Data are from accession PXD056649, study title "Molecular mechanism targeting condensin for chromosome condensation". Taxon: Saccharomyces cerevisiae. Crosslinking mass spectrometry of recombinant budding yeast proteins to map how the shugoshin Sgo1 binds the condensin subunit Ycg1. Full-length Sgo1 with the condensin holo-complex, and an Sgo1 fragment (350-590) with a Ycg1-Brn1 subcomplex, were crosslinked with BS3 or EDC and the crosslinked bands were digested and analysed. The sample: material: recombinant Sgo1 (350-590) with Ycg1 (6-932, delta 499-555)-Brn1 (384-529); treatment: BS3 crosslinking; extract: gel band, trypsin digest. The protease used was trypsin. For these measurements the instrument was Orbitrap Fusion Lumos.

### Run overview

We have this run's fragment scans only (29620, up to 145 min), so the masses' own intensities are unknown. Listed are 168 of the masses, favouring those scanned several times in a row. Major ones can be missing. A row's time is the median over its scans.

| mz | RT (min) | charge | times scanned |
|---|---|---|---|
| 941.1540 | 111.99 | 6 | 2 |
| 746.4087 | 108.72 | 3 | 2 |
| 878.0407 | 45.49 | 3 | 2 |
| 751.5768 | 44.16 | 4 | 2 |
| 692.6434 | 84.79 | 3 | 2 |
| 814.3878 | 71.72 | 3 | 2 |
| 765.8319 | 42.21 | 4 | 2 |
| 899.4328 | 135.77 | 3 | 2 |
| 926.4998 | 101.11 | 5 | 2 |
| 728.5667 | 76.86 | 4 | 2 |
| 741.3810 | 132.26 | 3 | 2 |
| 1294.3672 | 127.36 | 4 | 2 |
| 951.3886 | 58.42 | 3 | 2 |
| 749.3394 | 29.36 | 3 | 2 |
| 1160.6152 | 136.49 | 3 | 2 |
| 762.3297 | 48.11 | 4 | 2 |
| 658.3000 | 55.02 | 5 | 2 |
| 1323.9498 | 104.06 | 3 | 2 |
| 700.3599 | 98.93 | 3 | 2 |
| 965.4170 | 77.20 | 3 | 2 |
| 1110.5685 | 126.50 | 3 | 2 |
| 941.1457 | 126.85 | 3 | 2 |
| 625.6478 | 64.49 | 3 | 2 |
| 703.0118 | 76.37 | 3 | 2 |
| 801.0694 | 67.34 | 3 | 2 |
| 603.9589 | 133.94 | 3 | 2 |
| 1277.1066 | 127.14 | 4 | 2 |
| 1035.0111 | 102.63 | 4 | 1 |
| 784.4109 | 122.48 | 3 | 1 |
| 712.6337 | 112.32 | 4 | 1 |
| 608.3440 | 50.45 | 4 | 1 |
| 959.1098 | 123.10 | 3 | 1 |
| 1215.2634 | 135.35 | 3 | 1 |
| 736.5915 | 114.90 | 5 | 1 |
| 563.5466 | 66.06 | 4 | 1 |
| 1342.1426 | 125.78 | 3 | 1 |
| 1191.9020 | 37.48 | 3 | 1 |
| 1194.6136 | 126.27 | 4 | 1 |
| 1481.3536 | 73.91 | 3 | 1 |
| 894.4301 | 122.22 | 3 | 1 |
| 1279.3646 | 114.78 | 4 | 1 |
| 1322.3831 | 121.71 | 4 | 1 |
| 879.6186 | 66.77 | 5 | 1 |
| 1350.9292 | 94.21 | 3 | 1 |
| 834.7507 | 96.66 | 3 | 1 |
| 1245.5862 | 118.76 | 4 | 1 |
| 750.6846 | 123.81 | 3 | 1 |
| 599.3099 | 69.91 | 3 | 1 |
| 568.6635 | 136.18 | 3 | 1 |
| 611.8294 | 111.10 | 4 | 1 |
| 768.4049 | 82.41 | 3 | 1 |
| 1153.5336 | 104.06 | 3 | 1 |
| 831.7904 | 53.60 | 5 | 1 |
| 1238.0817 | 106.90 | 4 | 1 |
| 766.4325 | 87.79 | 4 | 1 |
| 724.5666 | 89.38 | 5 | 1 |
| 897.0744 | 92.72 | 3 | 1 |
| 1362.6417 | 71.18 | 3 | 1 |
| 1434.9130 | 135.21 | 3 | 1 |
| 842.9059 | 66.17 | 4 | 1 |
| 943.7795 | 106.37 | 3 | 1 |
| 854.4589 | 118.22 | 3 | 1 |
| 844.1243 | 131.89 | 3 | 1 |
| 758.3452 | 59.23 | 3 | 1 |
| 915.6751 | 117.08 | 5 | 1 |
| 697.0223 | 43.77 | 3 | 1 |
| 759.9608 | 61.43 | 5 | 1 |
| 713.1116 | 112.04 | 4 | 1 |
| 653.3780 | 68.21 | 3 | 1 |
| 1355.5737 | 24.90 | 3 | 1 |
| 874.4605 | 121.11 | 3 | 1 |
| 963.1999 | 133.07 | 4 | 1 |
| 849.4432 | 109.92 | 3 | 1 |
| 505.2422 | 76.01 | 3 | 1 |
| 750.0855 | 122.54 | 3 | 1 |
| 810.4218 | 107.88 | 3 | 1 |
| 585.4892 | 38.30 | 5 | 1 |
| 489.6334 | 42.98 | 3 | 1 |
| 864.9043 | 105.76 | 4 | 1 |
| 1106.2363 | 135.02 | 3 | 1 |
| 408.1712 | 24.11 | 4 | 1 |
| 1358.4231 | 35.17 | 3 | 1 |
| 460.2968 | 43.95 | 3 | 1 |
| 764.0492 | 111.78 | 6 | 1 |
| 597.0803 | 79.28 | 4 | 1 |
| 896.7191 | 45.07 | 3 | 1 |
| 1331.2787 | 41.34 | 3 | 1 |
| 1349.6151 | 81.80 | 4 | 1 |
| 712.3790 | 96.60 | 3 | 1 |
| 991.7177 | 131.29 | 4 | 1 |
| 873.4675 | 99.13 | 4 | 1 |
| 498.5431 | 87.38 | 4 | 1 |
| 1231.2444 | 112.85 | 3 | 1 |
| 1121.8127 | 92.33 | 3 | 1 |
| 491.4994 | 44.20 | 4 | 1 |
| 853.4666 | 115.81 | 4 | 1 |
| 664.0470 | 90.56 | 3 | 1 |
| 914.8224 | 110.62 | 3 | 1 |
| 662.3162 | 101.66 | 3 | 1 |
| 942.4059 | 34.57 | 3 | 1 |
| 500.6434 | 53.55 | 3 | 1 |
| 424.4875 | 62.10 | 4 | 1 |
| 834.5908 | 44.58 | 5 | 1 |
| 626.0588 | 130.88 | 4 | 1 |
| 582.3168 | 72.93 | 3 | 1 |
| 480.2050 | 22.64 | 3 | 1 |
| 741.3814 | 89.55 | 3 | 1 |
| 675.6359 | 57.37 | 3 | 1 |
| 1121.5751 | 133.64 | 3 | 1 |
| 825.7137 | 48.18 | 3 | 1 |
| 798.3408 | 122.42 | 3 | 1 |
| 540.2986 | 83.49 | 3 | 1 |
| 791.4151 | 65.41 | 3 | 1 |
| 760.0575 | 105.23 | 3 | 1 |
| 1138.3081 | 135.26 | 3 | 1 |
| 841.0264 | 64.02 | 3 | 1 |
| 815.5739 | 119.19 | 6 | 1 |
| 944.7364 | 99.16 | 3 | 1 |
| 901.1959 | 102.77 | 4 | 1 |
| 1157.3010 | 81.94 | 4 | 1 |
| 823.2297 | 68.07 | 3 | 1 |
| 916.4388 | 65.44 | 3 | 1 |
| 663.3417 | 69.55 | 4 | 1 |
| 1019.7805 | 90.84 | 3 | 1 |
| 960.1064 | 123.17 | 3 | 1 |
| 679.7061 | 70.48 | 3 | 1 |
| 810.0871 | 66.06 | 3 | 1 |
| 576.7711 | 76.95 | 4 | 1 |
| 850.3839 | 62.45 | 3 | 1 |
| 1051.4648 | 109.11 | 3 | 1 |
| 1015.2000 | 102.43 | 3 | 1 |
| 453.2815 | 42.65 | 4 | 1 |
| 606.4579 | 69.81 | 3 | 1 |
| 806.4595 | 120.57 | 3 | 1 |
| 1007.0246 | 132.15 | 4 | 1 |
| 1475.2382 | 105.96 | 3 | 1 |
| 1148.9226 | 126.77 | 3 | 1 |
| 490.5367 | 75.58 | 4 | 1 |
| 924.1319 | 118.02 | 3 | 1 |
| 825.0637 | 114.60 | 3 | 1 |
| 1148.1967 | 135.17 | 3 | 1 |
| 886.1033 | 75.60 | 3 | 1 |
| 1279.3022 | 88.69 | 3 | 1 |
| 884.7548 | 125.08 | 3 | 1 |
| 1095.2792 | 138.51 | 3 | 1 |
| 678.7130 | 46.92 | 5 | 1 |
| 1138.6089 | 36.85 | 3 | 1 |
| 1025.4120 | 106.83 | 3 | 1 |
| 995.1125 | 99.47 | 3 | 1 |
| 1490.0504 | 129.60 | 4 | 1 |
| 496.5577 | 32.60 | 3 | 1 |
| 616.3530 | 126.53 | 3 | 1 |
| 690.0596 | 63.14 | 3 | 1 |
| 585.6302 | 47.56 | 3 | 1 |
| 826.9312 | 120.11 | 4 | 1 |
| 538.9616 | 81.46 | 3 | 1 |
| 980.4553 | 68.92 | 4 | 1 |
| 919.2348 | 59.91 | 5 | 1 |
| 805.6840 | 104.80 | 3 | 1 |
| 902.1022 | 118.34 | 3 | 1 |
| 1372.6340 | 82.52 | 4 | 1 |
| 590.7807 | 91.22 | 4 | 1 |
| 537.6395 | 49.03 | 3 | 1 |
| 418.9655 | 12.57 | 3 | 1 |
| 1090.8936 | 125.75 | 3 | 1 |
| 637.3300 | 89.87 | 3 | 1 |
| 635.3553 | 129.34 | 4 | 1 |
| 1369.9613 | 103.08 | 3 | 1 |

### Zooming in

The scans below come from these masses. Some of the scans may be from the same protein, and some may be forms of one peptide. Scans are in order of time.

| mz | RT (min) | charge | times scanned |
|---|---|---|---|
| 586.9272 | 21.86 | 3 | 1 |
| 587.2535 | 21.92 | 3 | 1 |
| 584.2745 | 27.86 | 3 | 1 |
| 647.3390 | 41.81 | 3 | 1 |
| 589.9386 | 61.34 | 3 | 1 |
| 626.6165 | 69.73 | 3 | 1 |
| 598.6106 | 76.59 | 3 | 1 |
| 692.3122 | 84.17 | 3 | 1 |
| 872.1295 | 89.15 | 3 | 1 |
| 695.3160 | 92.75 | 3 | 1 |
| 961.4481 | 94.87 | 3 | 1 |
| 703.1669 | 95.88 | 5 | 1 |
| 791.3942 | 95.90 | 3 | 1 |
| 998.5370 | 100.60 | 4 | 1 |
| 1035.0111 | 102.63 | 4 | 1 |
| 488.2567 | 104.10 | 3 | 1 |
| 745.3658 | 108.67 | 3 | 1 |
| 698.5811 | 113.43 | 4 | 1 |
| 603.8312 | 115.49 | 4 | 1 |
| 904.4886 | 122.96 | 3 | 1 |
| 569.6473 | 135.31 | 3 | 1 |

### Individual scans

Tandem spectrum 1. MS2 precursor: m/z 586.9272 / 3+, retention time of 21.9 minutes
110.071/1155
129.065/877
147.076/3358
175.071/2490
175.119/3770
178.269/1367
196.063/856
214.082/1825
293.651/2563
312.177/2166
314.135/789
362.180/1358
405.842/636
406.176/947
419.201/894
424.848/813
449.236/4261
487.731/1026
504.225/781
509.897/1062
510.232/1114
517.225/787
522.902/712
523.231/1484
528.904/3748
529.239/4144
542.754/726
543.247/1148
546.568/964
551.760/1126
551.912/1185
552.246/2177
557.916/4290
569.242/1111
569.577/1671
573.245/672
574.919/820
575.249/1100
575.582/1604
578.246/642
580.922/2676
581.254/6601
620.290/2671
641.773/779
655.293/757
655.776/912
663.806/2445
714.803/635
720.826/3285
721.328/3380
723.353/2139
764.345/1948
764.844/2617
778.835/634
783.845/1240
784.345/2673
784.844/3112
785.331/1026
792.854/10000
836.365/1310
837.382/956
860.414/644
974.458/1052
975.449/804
First choice: SSGSNSHQHNHHHHR - 0.99
Protein: Uncharacterized protein YHR097C (YHR097C, P38809)
Assignments: 110.071 [imm H], 147.076 [a2], 175.071 [b2], 175.119 [y1], 214.082 [b3-H2O], 293.651 [y4++], 312.177 [y2], 362.180 [y5++], 419.201 [y6++], 449.236 [y3], 487.731 [y7++], 509.897 [y12+++], 510.232 [y12+++ isotope], 517.225 [int. HQHN], 528.904 [y13+++], 529.239 [y13+++ isotope], 543.247 [y8-NH3++], 551.760 [y8++], 557.916 [y14+++], 580.922 [precursor-H2O+++], 581.254 [precursor-NH3+++], 620.290 [y9++], 655.293 [y10-NH3++], 655.776 [b12++], 663.806 [y10++], 720.826 [y11++], 721.328 [y11++ isotope], 723.353 [y5], 764.345 [y12++], 764.844 [y12++ isotope], 783.845 [y13-H2O++], 784.345 [y13-NH3++], 784.844 [y13-NH3++ isotope], 792.854 [y13++], 836.365 [y14++], 974.458 [y7]

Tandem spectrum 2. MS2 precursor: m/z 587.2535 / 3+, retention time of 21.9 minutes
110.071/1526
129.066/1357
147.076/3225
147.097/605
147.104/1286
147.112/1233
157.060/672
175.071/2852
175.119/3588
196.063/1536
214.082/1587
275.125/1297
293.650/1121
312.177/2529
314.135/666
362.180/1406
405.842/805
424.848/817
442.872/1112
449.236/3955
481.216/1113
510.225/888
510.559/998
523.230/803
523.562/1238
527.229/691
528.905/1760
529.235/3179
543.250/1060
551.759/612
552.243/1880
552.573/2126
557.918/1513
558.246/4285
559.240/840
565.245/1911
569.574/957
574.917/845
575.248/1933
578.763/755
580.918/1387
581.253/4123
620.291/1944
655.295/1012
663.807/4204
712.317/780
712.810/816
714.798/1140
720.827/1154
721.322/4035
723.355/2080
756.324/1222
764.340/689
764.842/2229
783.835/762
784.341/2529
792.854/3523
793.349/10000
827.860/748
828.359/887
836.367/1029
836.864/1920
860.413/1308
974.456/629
Relative to scan 1, the neutral mass is about 0.98 Da heavier. Recurring here: that scan's y3, y4++, y5, y5++, y7, y8++, y9++ and y10++. Moved by the same mass, divided by the ion's charge: that scan's y11++ to 721.322, y12++ to 764.842, y12+++ to 510.225, y13++ to 793.349, y13+++ to 529.235.
First choice: SSGSN[Deamidated]SHQHNHHHHR - 0.95
Protein: Uncharacterized protein YHR097C (YHR097C, P38809)
Assignments: 110.071 [imm H], 147.076 [a2], 157.060 [b2-H2O], 175.071 [b2], 175.119 [y1], 214.082 [b3-H2O], 275.125 [int. HH], 293.650 [y4++], 312.177 [y2], 362.180 [y5++], 449.236 [y3], 510.225 [y12+++], 510.559 [y12+++ isotope], 529.235 [y13+++], 543.250 [y8-NH3++], 551.759 [y8++], 558.246 [y14+++], 581.253 [precursor-H2O+++], 620.291 [y9++], 655.295 [y10-NH3++], 663.807 [y10++], 712.317 [y11-H2O++], 712.810 [y11-NH3++], 721.322 [y11++], 723.355 [y5], 756.324 [y12-NH3++], 764.842 [y12++], 784.341 [y13-H2O++], 793.349 [y13++], 827.860 [y14-H2O++], 828.359 [y14-H2O++ isotope], 836.864 [y14++], 974.456 [y7]

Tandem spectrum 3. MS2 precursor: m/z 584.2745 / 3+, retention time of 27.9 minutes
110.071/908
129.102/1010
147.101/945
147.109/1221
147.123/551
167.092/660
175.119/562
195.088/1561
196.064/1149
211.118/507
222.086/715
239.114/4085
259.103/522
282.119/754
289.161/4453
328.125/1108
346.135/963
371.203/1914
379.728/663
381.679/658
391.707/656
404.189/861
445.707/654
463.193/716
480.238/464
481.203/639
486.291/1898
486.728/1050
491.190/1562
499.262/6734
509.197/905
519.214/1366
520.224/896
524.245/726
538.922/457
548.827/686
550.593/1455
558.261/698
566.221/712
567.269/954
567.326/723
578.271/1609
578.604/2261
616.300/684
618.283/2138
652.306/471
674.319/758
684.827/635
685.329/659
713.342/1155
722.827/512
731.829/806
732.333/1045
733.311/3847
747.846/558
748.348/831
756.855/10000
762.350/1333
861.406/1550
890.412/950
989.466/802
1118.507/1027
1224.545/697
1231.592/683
First choice: THSGHLEQKDVDDNR - 0.99
Protein: Uncharacterized protein YHR097C (YHR097C, P38809)
Assignments: 110.071 [imm H], 167.092 [int. GH-CO], 175.119 [y1], 195.088 [int. GH], 211.118 [a2], 239.114 [b2], 282.119 [int. HSG], 289.161 [y2], 381.679 [b7++], 404.189 [y3], 445.707 [b8++], 486.728 [y8-NH3++], 519.214 [y4], 520.224 [b5], 550.593 [y14+++], 558.261 [b10-H2O++], 567.269 [b10++], 578.271 [precursor-H2O+++], 578.604 [precursor-NH3+++], 616.300 [y10++], 618.283 [y5], 674.319 [b12++], 684.827 [y11++], 685.329 [y11++ isotope], 713.342 [y12++], 722.827 [b13-H2O++], 731.829 [b13++], 732.333 [b13++ isotope], 733.311 [y6], 747.846 [y13-H2O++], 748.348 [y13-NH3++], 756.855 [y13++], 762.350 [b7], 861.406 [y7], 890.412 [b8], 989.466 [y8], 1118.507 [y9], 1231.592 [y10]

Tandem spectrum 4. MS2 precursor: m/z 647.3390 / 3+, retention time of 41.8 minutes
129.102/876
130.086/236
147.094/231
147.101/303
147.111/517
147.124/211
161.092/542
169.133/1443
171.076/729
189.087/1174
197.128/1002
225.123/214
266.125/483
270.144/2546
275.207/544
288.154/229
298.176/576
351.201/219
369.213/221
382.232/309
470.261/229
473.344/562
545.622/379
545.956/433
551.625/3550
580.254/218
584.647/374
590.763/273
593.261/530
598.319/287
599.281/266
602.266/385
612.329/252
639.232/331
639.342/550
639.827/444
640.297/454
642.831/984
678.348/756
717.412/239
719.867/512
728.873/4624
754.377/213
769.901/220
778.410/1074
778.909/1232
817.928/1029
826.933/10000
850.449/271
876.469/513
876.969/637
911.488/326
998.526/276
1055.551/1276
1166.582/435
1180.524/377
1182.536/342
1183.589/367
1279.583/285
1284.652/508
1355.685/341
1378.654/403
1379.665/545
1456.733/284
First choice: TSVPVTATQGSGHEDVVKK - 0.99
Protein: Uncharacterized protein YHR097C (YHR097C, P38809)
Assignments: 129.102 [y1-H2O], 130.086 [y1-NH3], 147.111 [y1], 161.092 [a2], 169.133 [int. VP-CO], 171.076 [b2-H2O], 189.087 [b2], 197.128 [int. VP], 270.144 [b3-H2O], 275.207 [y2], 288.154 [b3], 298.176 [int. PVT], 369.213 [int. PVTA], 470.261 [int. PVTAT], 473.344 [y4], 551.625 [y16+++], 584.647 [y17+++], 598.319 [int. PVTATQ], 642.831 [y12++], 678.348 [y13++], 717.412 [y6], 719.867 [y14-H2O++], 728.873 [y14++], 769.901 [y15-NH3++], 778.410 [y15++], 778.909 [y15++ isotope], 817.928 [y16-H2O++], 826.933 [y16++], 876.469 [y17++], 876.969 [y17++ isotope], 911.488 [y8], 998.526 [y9], 1055.551 [y10], 1166.582 [y11-NH3], 1284.652 [y12], 1355.685 [y13], 1456.733 [y14]

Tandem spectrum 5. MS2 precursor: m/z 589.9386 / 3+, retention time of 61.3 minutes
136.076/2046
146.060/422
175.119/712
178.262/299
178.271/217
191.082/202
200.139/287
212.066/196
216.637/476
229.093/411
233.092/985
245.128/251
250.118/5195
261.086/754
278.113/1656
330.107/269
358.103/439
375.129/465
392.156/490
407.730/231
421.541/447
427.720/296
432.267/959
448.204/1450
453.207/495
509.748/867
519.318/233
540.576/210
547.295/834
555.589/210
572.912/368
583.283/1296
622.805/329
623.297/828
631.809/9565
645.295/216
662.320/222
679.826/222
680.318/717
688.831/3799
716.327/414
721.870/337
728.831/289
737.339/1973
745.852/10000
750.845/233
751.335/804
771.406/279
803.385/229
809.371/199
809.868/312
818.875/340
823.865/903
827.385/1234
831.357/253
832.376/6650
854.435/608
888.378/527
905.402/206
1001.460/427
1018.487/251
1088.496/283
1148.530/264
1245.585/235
First choice: NYNNPFLNEDDTRR - 0.99
Protein: Uncharacterized protein YHR097C (YHR097C, P38809)
Assignments: 136.076 [imm Y], 175.119 [y1], 216.637 [y3++], 229.093 [int. NN], 245.128 [int. PF], 250.118 [a2], 261.086 [b2-NH3], 278.113 [b2], 375.129 [b3-NH3], 392.156 [b3], 432.267 [y3], 453.207 [y7++], 509.748 [y8++], 547.295 [y4], 583.283 [y9++], 622.805 [y10-H2O++], 623.297 [y10-NH3++], 631.809 [y10++], 645.295 [y5-NH3], 662.320 [y5], 679.826 [y11-H2O++], 680.318 [y11-NH3++], 688.831 [y11++], 716.327 [int. PFLNED], 737.339 [y12-NH3++], 745.852 [y12++], 818.875 [y13-NH3++], 827.385 [y13++], 888.378 [y7-NH3], 905.402 [y7], 1001.460 [y8-NH3], 1018.487 [y8], 1148.530 [y9-NH3], 1245.585 [y10-NH3]

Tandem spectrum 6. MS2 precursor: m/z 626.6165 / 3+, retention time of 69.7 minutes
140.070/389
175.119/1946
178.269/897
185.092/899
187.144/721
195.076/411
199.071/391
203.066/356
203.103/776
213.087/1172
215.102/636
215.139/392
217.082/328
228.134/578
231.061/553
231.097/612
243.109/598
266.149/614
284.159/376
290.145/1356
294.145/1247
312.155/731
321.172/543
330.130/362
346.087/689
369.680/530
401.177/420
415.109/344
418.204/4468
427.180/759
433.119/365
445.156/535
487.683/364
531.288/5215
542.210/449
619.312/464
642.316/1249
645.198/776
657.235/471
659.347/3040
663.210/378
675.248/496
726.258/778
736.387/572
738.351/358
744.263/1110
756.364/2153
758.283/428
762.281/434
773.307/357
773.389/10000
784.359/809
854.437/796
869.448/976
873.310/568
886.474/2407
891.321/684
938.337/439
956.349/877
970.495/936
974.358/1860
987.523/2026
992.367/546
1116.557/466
First choice: ETVDDDSETLNQLQDR - 0.99
Protein: Uncharacterized protein YHR097C (YHR097C, P38809)
Assignments: 175.119 [y1], 187.144 [int. TL-CO], 199.071 [int. SE-H2O], 203.066 [int. DS], 203.103 [a2], 213.087 [b2-H2O], 215.102 [int. VD], 215.139 [int. TL], 217.082 [int. SE], 228.134 [int. LN], 231.061 [int. DD], 231.097 [b2], 243.109 [int. NQ], 266.149 [y4++], 290.145 [y2], 312.155 [b3-H2O], 321.172 [y5-H2O++], 330.130 [int. VDD], 346.087 [int. DDD], 401.177 [y3-NH3], 418.204 [y3], 427.180 [b4-H2O], 433.119 [int. DDDS], 445.156 [int. VDDD], 531.288 [y4], 542.210 [b5-H2O], 642.316 [y5-NH3], 657.235 [b6-H2O], 659.347 [y5], 675.248 [b6], 744.263 [b7-H2O], 756.364 [y6-NH3], 762.281 [b7], 773.389 [y6], 869.448 [y7-NH3], 873.310 [b8-H2O], 886.474 [y7], 891.321 [b8], 970.495 [y8-NH3], 974.358 [b9-H2O], 987.523 [y8], 992.367 [b9], 1116.557 [y9]

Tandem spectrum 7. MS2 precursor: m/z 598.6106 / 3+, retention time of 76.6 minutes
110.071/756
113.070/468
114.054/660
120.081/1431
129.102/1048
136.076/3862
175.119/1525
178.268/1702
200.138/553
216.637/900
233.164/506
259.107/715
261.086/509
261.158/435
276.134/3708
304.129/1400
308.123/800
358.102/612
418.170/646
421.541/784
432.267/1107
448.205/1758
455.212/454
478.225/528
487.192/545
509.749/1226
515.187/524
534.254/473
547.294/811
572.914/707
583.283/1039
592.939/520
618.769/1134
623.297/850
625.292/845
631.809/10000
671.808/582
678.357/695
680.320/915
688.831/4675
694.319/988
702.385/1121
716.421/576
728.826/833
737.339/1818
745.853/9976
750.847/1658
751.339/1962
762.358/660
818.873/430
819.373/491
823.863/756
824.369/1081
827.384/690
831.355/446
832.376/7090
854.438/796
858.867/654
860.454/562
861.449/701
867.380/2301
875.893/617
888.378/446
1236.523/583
Relative to scan 5, the neutral mass is about 26.02 Da heavier. Recurring here: scan 5's y3++, y4, y8++, y9++, y10++, y11++, y12++ and y13++. Shifted by that mass: that scan's b2 to 304.129, b3 to 418.170.
First choice: [Delta:H(2)C(2)]-NYNNPFLNEDDTRR - 0.80
Protein: Uncharacterized protein YHR097C (YHR097C, P38809), if the peptide is right
Assignments: 113.070 [a1], 120.081 [imm F], 136.076 [imm Y], 175.119 [y1], 216.637 [y3++], 233.164 [int. FL-CO], 261.158 [int. FL], 276.134 [a2], 304.129 [b2], 418.170 [b3], 432.267 [y3], 509.749 [y8++], 515.187 [b4-NH3], 547.294 [y4], 583.283 [y9++], 592.939 [precursor-NH3+++], 623.297 [y10-NH3++], 631.809 [y10++], 680.320 [y11-NH3++], 688.831 [y11++], 737.339 [y12-NH3++], 745.853 [y12++], 818.873 [y13-NH3++], 819.373 [y13-NH3++ isotope], 827.384 [y13++], 888.378 [y7-NH3]

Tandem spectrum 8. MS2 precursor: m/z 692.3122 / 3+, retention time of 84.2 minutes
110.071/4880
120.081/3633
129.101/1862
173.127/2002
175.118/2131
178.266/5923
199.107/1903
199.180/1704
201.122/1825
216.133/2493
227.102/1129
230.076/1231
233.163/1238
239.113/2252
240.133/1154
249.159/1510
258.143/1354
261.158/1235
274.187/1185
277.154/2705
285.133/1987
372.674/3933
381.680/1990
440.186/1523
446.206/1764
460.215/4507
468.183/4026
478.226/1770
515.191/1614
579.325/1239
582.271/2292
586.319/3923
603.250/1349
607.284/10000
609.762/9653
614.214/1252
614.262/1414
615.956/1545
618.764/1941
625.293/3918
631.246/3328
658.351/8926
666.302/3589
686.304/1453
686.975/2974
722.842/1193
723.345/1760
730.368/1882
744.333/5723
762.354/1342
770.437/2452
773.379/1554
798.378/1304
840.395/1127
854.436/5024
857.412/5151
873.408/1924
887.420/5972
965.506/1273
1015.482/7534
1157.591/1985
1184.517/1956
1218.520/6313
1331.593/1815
First choice: no peptide assigned

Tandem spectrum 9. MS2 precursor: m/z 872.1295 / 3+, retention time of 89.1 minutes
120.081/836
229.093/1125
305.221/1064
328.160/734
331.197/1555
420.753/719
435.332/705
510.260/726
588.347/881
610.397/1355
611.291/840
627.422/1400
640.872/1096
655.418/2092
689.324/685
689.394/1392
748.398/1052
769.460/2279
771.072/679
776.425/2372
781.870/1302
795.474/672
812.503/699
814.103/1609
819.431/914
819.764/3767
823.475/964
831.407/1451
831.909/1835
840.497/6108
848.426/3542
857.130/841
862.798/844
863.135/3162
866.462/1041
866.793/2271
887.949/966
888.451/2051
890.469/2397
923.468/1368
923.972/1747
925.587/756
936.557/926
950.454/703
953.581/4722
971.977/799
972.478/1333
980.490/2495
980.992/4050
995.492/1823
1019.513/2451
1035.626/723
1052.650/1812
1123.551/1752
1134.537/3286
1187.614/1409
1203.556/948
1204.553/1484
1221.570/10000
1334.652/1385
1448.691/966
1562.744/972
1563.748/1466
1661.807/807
First choice: no reliable match

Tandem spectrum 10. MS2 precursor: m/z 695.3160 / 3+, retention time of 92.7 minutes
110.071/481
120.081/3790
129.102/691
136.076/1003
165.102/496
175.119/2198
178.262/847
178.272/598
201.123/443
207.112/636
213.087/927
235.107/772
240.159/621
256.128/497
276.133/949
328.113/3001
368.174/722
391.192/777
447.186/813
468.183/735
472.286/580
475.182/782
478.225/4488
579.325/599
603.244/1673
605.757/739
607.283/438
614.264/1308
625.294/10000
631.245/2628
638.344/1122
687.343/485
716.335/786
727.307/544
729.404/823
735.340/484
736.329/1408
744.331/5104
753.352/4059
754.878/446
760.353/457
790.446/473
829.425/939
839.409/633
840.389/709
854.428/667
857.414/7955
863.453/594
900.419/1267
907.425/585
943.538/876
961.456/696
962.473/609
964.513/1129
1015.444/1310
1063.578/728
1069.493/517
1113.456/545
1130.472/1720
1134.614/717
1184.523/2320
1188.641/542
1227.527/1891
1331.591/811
First choice: NDTHYLLPDDFQFSTDR - 0.75
Assignments: 110.071 [imm H], 120.081 [imm F], 136.076 [imm Y], 175.119 [y1], 207.112 [int. FS-CO], 213.087 [int. PD], 235.107 [int. FS], 276.133 [int. FQ], 328.113 [int. PDD], 368.174 [y6-H2O++], 391.192 [y3], 468.183 [b4], 475.182 [int. PDDF], 478.225 [y4], 603.244 [int. PDDFQ], 605.757 [y10-NH3++], 607.283 [y5-H2O], 614.264 [y10++], 625.294 [y5], 631.245 [b5], 716.335 [a6], 727.307 [b6-NH3], 735.340 [y6-H2O], 736.329 [y6-NH3], 744.331 [b6], 753.352 [y6], 839.409 [b7-H2O], 840.389 [b7-NH3], 857.414 [b7], 900.419 [y7], 1015.444 [y8], 1069.493 [b9], 1113.456 [y9-NH3], 1130.472 [y9], 1184.523 [b10], 1227.527 [y10], 1331.591 [b11]

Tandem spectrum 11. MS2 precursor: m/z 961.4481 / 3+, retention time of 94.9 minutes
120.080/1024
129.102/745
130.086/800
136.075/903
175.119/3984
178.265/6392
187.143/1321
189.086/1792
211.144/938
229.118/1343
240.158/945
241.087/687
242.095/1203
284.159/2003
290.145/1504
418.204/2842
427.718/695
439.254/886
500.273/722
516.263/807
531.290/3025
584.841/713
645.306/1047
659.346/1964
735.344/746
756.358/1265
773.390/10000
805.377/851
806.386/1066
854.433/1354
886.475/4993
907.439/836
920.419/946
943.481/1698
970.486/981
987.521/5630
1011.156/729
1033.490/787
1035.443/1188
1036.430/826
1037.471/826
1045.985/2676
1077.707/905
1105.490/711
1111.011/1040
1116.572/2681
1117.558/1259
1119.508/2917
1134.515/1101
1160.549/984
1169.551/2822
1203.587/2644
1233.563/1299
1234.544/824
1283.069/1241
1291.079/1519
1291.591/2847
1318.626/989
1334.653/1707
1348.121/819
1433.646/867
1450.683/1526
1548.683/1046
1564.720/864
Against scan 6, the neutral mass is about 1004.49 Da heavier. Recurring here: that scan's y2, y3, y4, y5, y6, y7, y8 and y9.
First choice: STLDEVFGRETVDDDSETLNQLQDR - 0.99
Protein: Uncharacterized protein YHR097C (YHR097C, P38809)
Assignments: 120.080 [imm F], 175.119 [y1], 189.086 [b2], 229.118 [int. LD], 284.159 [b3-H2O], 290.145 [y2], 418.204 [y3], 531.290 [y4], 645.306 [b6], 659.346 [y5], 756.358 [y6-NH3], 773.390 [y6], 886.475 [y7], 970.486 [y8-NH3], 987.521 [y8], 1037.471 [y18-NH3++], 1045.985 [y18++], 1111.011 [y19-NH3++], 1116.572 [y9], 1119.508 [y19++], 1160.549 [y20-NH3++], 1203.587 [y10], 1233.563 [y21++], 1291.079 [y22++], 1291.591 [y22++ isotope], 1318.626 [y11], 1334.653 [b12], 1433.646 [y12], 1548.683 [y13], 1564.720 [b14]

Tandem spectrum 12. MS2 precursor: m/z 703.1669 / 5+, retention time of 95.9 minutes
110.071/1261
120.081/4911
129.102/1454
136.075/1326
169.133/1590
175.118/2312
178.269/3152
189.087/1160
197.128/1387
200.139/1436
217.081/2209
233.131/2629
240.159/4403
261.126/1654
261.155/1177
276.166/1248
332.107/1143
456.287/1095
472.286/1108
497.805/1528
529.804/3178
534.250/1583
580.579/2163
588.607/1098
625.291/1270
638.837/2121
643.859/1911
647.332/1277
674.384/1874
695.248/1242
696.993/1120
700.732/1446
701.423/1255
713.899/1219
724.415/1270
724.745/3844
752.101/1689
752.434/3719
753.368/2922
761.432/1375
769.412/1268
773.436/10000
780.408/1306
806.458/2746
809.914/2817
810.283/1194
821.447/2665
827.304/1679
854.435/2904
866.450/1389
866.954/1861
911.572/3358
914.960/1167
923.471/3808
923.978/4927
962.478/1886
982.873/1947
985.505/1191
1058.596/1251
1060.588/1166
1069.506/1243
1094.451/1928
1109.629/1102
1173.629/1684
First choice: no reliable match

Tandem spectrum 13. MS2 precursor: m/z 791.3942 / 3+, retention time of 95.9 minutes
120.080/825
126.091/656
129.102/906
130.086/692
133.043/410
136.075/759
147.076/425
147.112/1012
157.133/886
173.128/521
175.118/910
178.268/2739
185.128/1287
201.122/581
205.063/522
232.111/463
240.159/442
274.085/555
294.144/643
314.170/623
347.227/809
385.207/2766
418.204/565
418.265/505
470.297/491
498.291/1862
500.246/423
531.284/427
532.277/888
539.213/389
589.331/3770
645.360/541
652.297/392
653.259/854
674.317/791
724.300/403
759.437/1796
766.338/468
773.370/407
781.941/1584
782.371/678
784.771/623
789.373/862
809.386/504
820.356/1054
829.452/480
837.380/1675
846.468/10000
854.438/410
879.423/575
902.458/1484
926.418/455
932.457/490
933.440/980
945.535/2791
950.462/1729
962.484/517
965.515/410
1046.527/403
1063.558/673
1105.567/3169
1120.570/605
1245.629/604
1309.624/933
First choice: unassigned

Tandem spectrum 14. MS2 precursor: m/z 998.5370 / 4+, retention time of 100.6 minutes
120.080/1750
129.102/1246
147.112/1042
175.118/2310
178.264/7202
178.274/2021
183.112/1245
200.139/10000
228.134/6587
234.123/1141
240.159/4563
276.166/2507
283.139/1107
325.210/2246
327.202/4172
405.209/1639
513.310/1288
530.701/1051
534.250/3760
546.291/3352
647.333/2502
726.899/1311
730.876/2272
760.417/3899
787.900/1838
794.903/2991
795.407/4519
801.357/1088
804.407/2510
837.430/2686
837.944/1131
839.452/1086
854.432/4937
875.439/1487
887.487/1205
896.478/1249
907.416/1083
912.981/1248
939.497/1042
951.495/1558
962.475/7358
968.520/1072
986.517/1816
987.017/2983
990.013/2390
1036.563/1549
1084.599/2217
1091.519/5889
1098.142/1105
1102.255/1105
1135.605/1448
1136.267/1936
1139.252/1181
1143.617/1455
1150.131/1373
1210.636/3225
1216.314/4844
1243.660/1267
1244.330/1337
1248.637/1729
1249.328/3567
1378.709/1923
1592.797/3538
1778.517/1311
First choice: none found

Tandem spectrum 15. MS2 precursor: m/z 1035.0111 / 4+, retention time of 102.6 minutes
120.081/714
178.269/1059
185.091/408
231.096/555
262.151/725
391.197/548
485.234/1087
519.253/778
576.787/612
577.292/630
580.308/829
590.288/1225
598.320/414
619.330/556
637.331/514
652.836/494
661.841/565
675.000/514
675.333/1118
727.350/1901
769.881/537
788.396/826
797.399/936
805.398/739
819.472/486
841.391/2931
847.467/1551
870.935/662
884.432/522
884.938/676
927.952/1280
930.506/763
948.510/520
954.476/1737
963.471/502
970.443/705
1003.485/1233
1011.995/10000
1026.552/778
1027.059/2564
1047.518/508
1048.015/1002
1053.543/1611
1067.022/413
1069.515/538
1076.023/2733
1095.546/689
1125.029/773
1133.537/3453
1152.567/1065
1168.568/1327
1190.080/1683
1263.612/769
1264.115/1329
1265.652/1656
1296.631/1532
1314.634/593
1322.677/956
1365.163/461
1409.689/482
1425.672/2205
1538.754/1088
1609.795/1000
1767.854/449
First choice: TELVHGPITM[Oxidation]GLGSTTFLDGAPASSAAIEQDVINHAQESR - 0.99
Protein: Uncharacterized protein YHR097C (YHR097C, P38809)
Assignments: 120.081 [imm F], 231.096 [b2], 262.151 [y2], 391.197 [y3], 485.234 [int. PASSAA], 519.253 [y4], 576.787 [b11++], 577.292 [b11++ isotope], 580.308 [b5], 590.288 [y5], 637.331 [b6], 652.836 [b13-H2O++], 661.841 [b13++], 675.000 [y19+++], 675.333 [y19+++ isotope], 727.350 [y6], 769.881 [y13++], 797.399 [b16-H2O++], 805.398 [y14++], 819.472 [a8], 841.391 [y7], 847.467 [b8], 870.935 [b17-H2O++], 884.432 [y16++], 884.938 [y16++ isotope], 927.952 [y17++], 930.506 [b9-H2O], 948.510 [b9], 954.476 [y8], 963.471 [y18++], 1003.485 [y19-NH3++], 1011.995 [y19++], 1047.518 [y20++], 1048.015 [y20++ isotope], 1053.543 [y9], 1067.022 [y21-H2O++], 1076.023 [y21++], 1095.546 [b10], 1125.029 [y22-NH3++], 1133.537 [y22++], 1152.567 [b11], 1168.568 [y10], 1190.080 [y23++], 1263.612 [y24++], 1264.115 [y24++ isotope], 1265.652 [b12], 1296.631 [y11], 1322.677 [b13], 1425.672 [y12], 1538.754 [y13], 1609.795 [y14], 1767.854 [y16]

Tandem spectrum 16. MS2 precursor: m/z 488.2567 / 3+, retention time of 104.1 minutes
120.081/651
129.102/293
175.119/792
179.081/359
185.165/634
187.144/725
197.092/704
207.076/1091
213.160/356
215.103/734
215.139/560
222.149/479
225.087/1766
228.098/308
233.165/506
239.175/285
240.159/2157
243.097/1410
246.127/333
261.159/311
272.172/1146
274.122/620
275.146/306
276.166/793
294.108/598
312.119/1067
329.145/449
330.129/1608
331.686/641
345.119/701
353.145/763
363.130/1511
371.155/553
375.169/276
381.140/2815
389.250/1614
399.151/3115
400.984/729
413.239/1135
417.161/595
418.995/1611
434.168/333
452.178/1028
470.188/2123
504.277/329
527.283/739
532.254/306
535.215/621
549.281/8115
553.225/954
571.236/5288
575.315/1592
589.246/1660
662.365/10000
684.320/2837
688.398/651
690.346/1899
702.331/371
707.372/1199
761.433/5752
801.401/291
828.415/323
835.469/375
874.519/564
First choice: WM[Oxidation]APSILVVSGMR - 0.50 or WM[Oxidation]APSIVLVSGMR - 0.25
Protein: Restriction of telomere capping protein 5 (RTC5, Q12108), if the peptide is right
Assignments, taking the likeliest candidate: 175.119 [y1], 275.146 [y5++], 375.169 [int. VSGM], 532.254 [y5-NH3], 549.281 [y5], 571.236 [b5-H2O], 589.246 [b5], 684.320 [b6-H2O], 702.331 [b6], 761.433 [y7], 874.519 [y8]

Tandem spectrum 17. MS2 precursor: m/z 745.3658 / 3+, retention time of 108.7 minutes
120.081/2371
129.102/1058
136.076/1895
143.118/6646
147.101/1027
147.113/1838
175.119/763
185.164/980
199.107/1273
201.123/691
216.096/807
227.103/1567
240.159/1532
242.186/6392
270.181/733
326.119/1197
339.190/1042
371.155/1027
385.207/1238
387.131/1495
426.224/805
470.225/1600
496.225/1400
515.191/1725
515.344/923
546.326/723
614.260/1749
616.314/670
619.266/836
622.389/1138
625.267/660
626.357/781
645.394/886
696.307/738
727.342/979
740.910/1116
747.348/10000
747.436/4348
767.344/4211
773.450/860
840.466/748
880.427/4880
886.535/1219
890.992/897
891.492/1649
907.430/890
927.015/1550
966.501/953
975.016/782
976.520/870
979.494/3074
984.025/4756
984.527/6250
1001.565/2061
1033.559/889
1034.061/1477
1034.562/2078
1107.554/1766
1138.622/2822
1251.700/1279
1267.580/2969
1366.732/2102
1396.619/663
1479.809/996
First choice: none found

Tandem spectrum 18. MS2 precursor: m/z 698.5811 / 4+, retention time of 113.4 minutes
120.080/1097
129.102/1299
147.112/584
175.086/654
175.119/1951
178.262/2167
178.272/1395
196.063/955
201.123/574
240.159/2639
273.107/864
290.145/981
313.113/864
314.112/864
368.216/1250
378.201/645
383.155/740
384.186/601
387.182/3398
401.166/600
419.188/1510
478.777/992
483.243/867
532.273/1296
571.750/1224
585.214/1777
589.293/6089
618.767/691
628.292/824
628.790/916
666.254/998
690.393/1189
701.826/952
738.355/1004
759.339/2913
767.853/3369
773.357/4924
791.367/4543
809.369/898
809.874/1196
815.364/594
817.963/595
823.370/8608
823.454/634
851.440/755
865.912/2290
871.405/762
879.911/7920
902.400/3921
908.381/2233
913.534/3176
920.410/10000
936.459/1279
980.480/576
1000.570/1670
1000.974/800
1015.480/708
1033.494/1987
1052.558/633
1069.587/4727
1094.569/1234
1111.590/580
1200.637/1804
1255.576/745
First choice: none found

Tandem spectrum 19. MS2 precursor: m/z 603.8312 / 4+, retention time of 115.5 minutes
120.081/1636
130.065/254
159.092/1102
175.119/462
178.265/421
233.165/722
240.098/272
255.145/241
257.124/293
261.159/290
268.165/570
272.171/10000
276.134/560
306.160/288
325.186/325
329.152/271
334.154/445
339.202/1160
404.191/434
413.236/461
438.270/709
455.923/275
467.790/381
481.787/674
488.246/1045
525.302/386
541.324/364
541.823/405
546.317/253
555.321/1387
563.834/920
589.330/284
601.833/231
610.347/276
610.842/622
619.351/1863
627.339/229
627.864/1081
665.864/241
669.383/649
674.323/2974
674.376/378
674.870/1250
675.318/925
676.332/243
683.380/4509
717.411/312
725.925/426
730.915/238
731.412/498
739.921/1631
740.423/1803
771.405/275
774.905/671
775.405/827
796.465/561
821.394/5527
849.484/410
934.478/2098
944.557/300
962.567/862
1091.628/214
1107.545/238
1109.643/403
First choice: EAMLKPNIIVQQLLFWTDPR - 0.40
Assignments: 120.081 [imm F], 159.092 [imm W], 175.119 [y1], 233.165 [int. LF-CO], 255.145 [y2-NH3], 257.124 [int. QQ], 261.159 [int. LF], 272.171 [y2], 306.160 [int. FW-CO], 325.186 [int. PNI], 329.152 [y5-NH3++], 334.154 [int. FW], 438.270 [int. PNII], 488.246 [y4], 546.317 [b10-H2O++], 555.321 [b10++], 610.347 [b11-H2O++], 610.842 [b11-NH3++], 619.351 [b11++], 674.323 [y5], 674.376 [b12-H2O++], 674.870 [b12-NH3++], 683.380 [b12++], 730.915 [b13-H2O++], 731.412 [b13-NH3++], 739.921 [b13++], 740.423 [b13++ isotope], 796.465 [b14++], 821.394 [y6], 934.478 [y7], 1091.628 [b10-H2O], 1109.643 [b10]

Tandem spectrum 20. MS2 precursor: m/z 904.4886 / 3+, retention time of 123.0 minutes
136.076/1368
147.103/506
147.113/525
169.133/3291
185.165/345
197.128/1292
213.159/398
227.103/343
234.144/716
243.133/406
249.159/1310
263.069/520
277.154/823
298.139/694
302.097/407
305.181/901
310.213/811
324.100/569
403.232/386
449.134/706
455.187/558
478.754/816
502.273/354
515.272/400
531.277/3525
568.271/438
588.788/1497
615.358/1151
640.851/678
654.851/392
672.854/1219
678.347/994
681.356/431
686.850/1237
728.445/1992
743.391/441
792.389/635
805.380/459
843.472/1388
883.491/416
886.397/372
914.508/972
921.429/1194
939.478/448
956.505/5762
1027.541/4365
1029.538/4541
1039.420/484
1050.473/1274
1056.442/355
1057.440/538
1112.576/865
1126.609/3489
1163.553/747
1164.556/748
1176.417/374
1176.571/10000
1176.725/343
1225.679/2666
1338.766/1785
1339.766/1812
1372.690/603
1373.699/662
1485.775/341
First choice: no confident match

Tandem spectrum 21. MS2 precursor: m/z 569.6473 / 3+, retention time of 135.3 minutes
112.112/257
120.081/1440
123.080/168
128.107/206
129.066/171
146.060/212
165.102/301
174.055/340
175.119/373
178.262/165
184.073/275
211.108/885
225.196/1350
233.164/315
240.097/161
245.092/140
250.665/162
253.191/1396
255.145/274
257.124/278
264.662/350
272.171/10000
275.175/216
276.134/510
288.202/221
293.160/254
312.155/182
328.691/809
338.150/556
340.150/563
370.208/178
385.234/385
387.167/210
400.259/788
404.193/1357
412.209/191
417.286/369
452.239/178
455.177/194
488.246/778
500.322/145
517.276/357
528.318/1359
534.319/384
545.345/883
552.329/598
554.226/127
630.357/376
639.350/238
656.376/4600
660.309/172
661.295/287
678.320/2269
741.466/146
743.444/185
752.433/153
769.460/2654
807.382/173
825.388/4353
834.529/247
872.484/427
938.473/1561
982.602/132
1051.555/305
First choice: no reliable match

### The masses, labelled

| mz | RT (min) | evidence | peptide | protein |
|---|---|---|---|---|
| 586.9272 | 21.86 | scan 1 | SSGSNSHQHNHHHHR | YHR097C |
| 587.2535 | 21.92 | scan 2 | SSGSN[Deamidated]SHQHNHHHHR | YHR097C |
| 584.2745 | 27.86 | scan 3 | THSGHLEQKDVDDNR | YHR097C |
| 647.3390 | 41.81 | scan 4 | TSVPVTATQGSGHEDVVKK | YHR097C |
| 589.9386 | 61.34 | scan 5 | NYNNPFLNEDDTRR | YHR097C |
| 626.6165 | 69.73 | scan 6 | ETVDDDSETLNQLQDR | YHR097C |
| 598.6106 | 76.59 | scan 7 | [Delta:H(2)C(2)]-NYNNPFLNEDDTRR (uncertain) | YHR097C, if the peptide is right |
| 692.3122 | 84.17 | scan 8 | unlabelled | - |
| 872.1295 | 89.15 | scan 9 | unlabelled | - |
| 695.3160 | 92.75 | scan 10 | NDTHYLLPDDFQFSTDR (uncertain) | - |
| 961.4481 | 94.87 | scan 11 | STLDEVFGRETVDDDSETLNQLQDR | YHR097C |
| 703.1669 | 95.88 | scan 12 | unlabelled | - |
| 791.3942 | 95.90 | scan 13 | unlabelled | - |
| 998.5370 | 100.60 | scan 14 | unlabelled | - |
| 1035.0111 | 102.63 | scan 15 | TELVHGPITM[Oxidation]GLGSTTFLDGAPASSAAIEQDVINHAQESR | YHR097C |
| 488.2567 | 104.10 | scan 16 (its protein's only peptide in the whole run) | WM[Oxidation]APSILVVSGMR (uncertain) | RTC5, if the peptide is right (rests on one peptide) |
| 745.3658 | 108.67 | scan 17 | unlabelled | - |
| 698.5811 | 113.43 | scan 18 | unlabelled | - |
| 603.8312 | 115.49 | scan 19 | EAMLKPNIIVQQLLFWTDPR (only a guess) | - |
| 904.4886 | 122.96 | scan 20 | unlabelled | - |
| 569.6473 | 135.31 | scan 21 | unlabelled | - |

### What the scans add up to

- Scans 1, 2, 3, 4, 5, 6, 11 and 15: 7 peptides of Uncharacterized protein YHR097C (YHR097C, P38809). These scans cover residues 40-53, 90-104, 188-212, 245-284 and 313-346 of its 366 residues. Scan 7 may belong here too.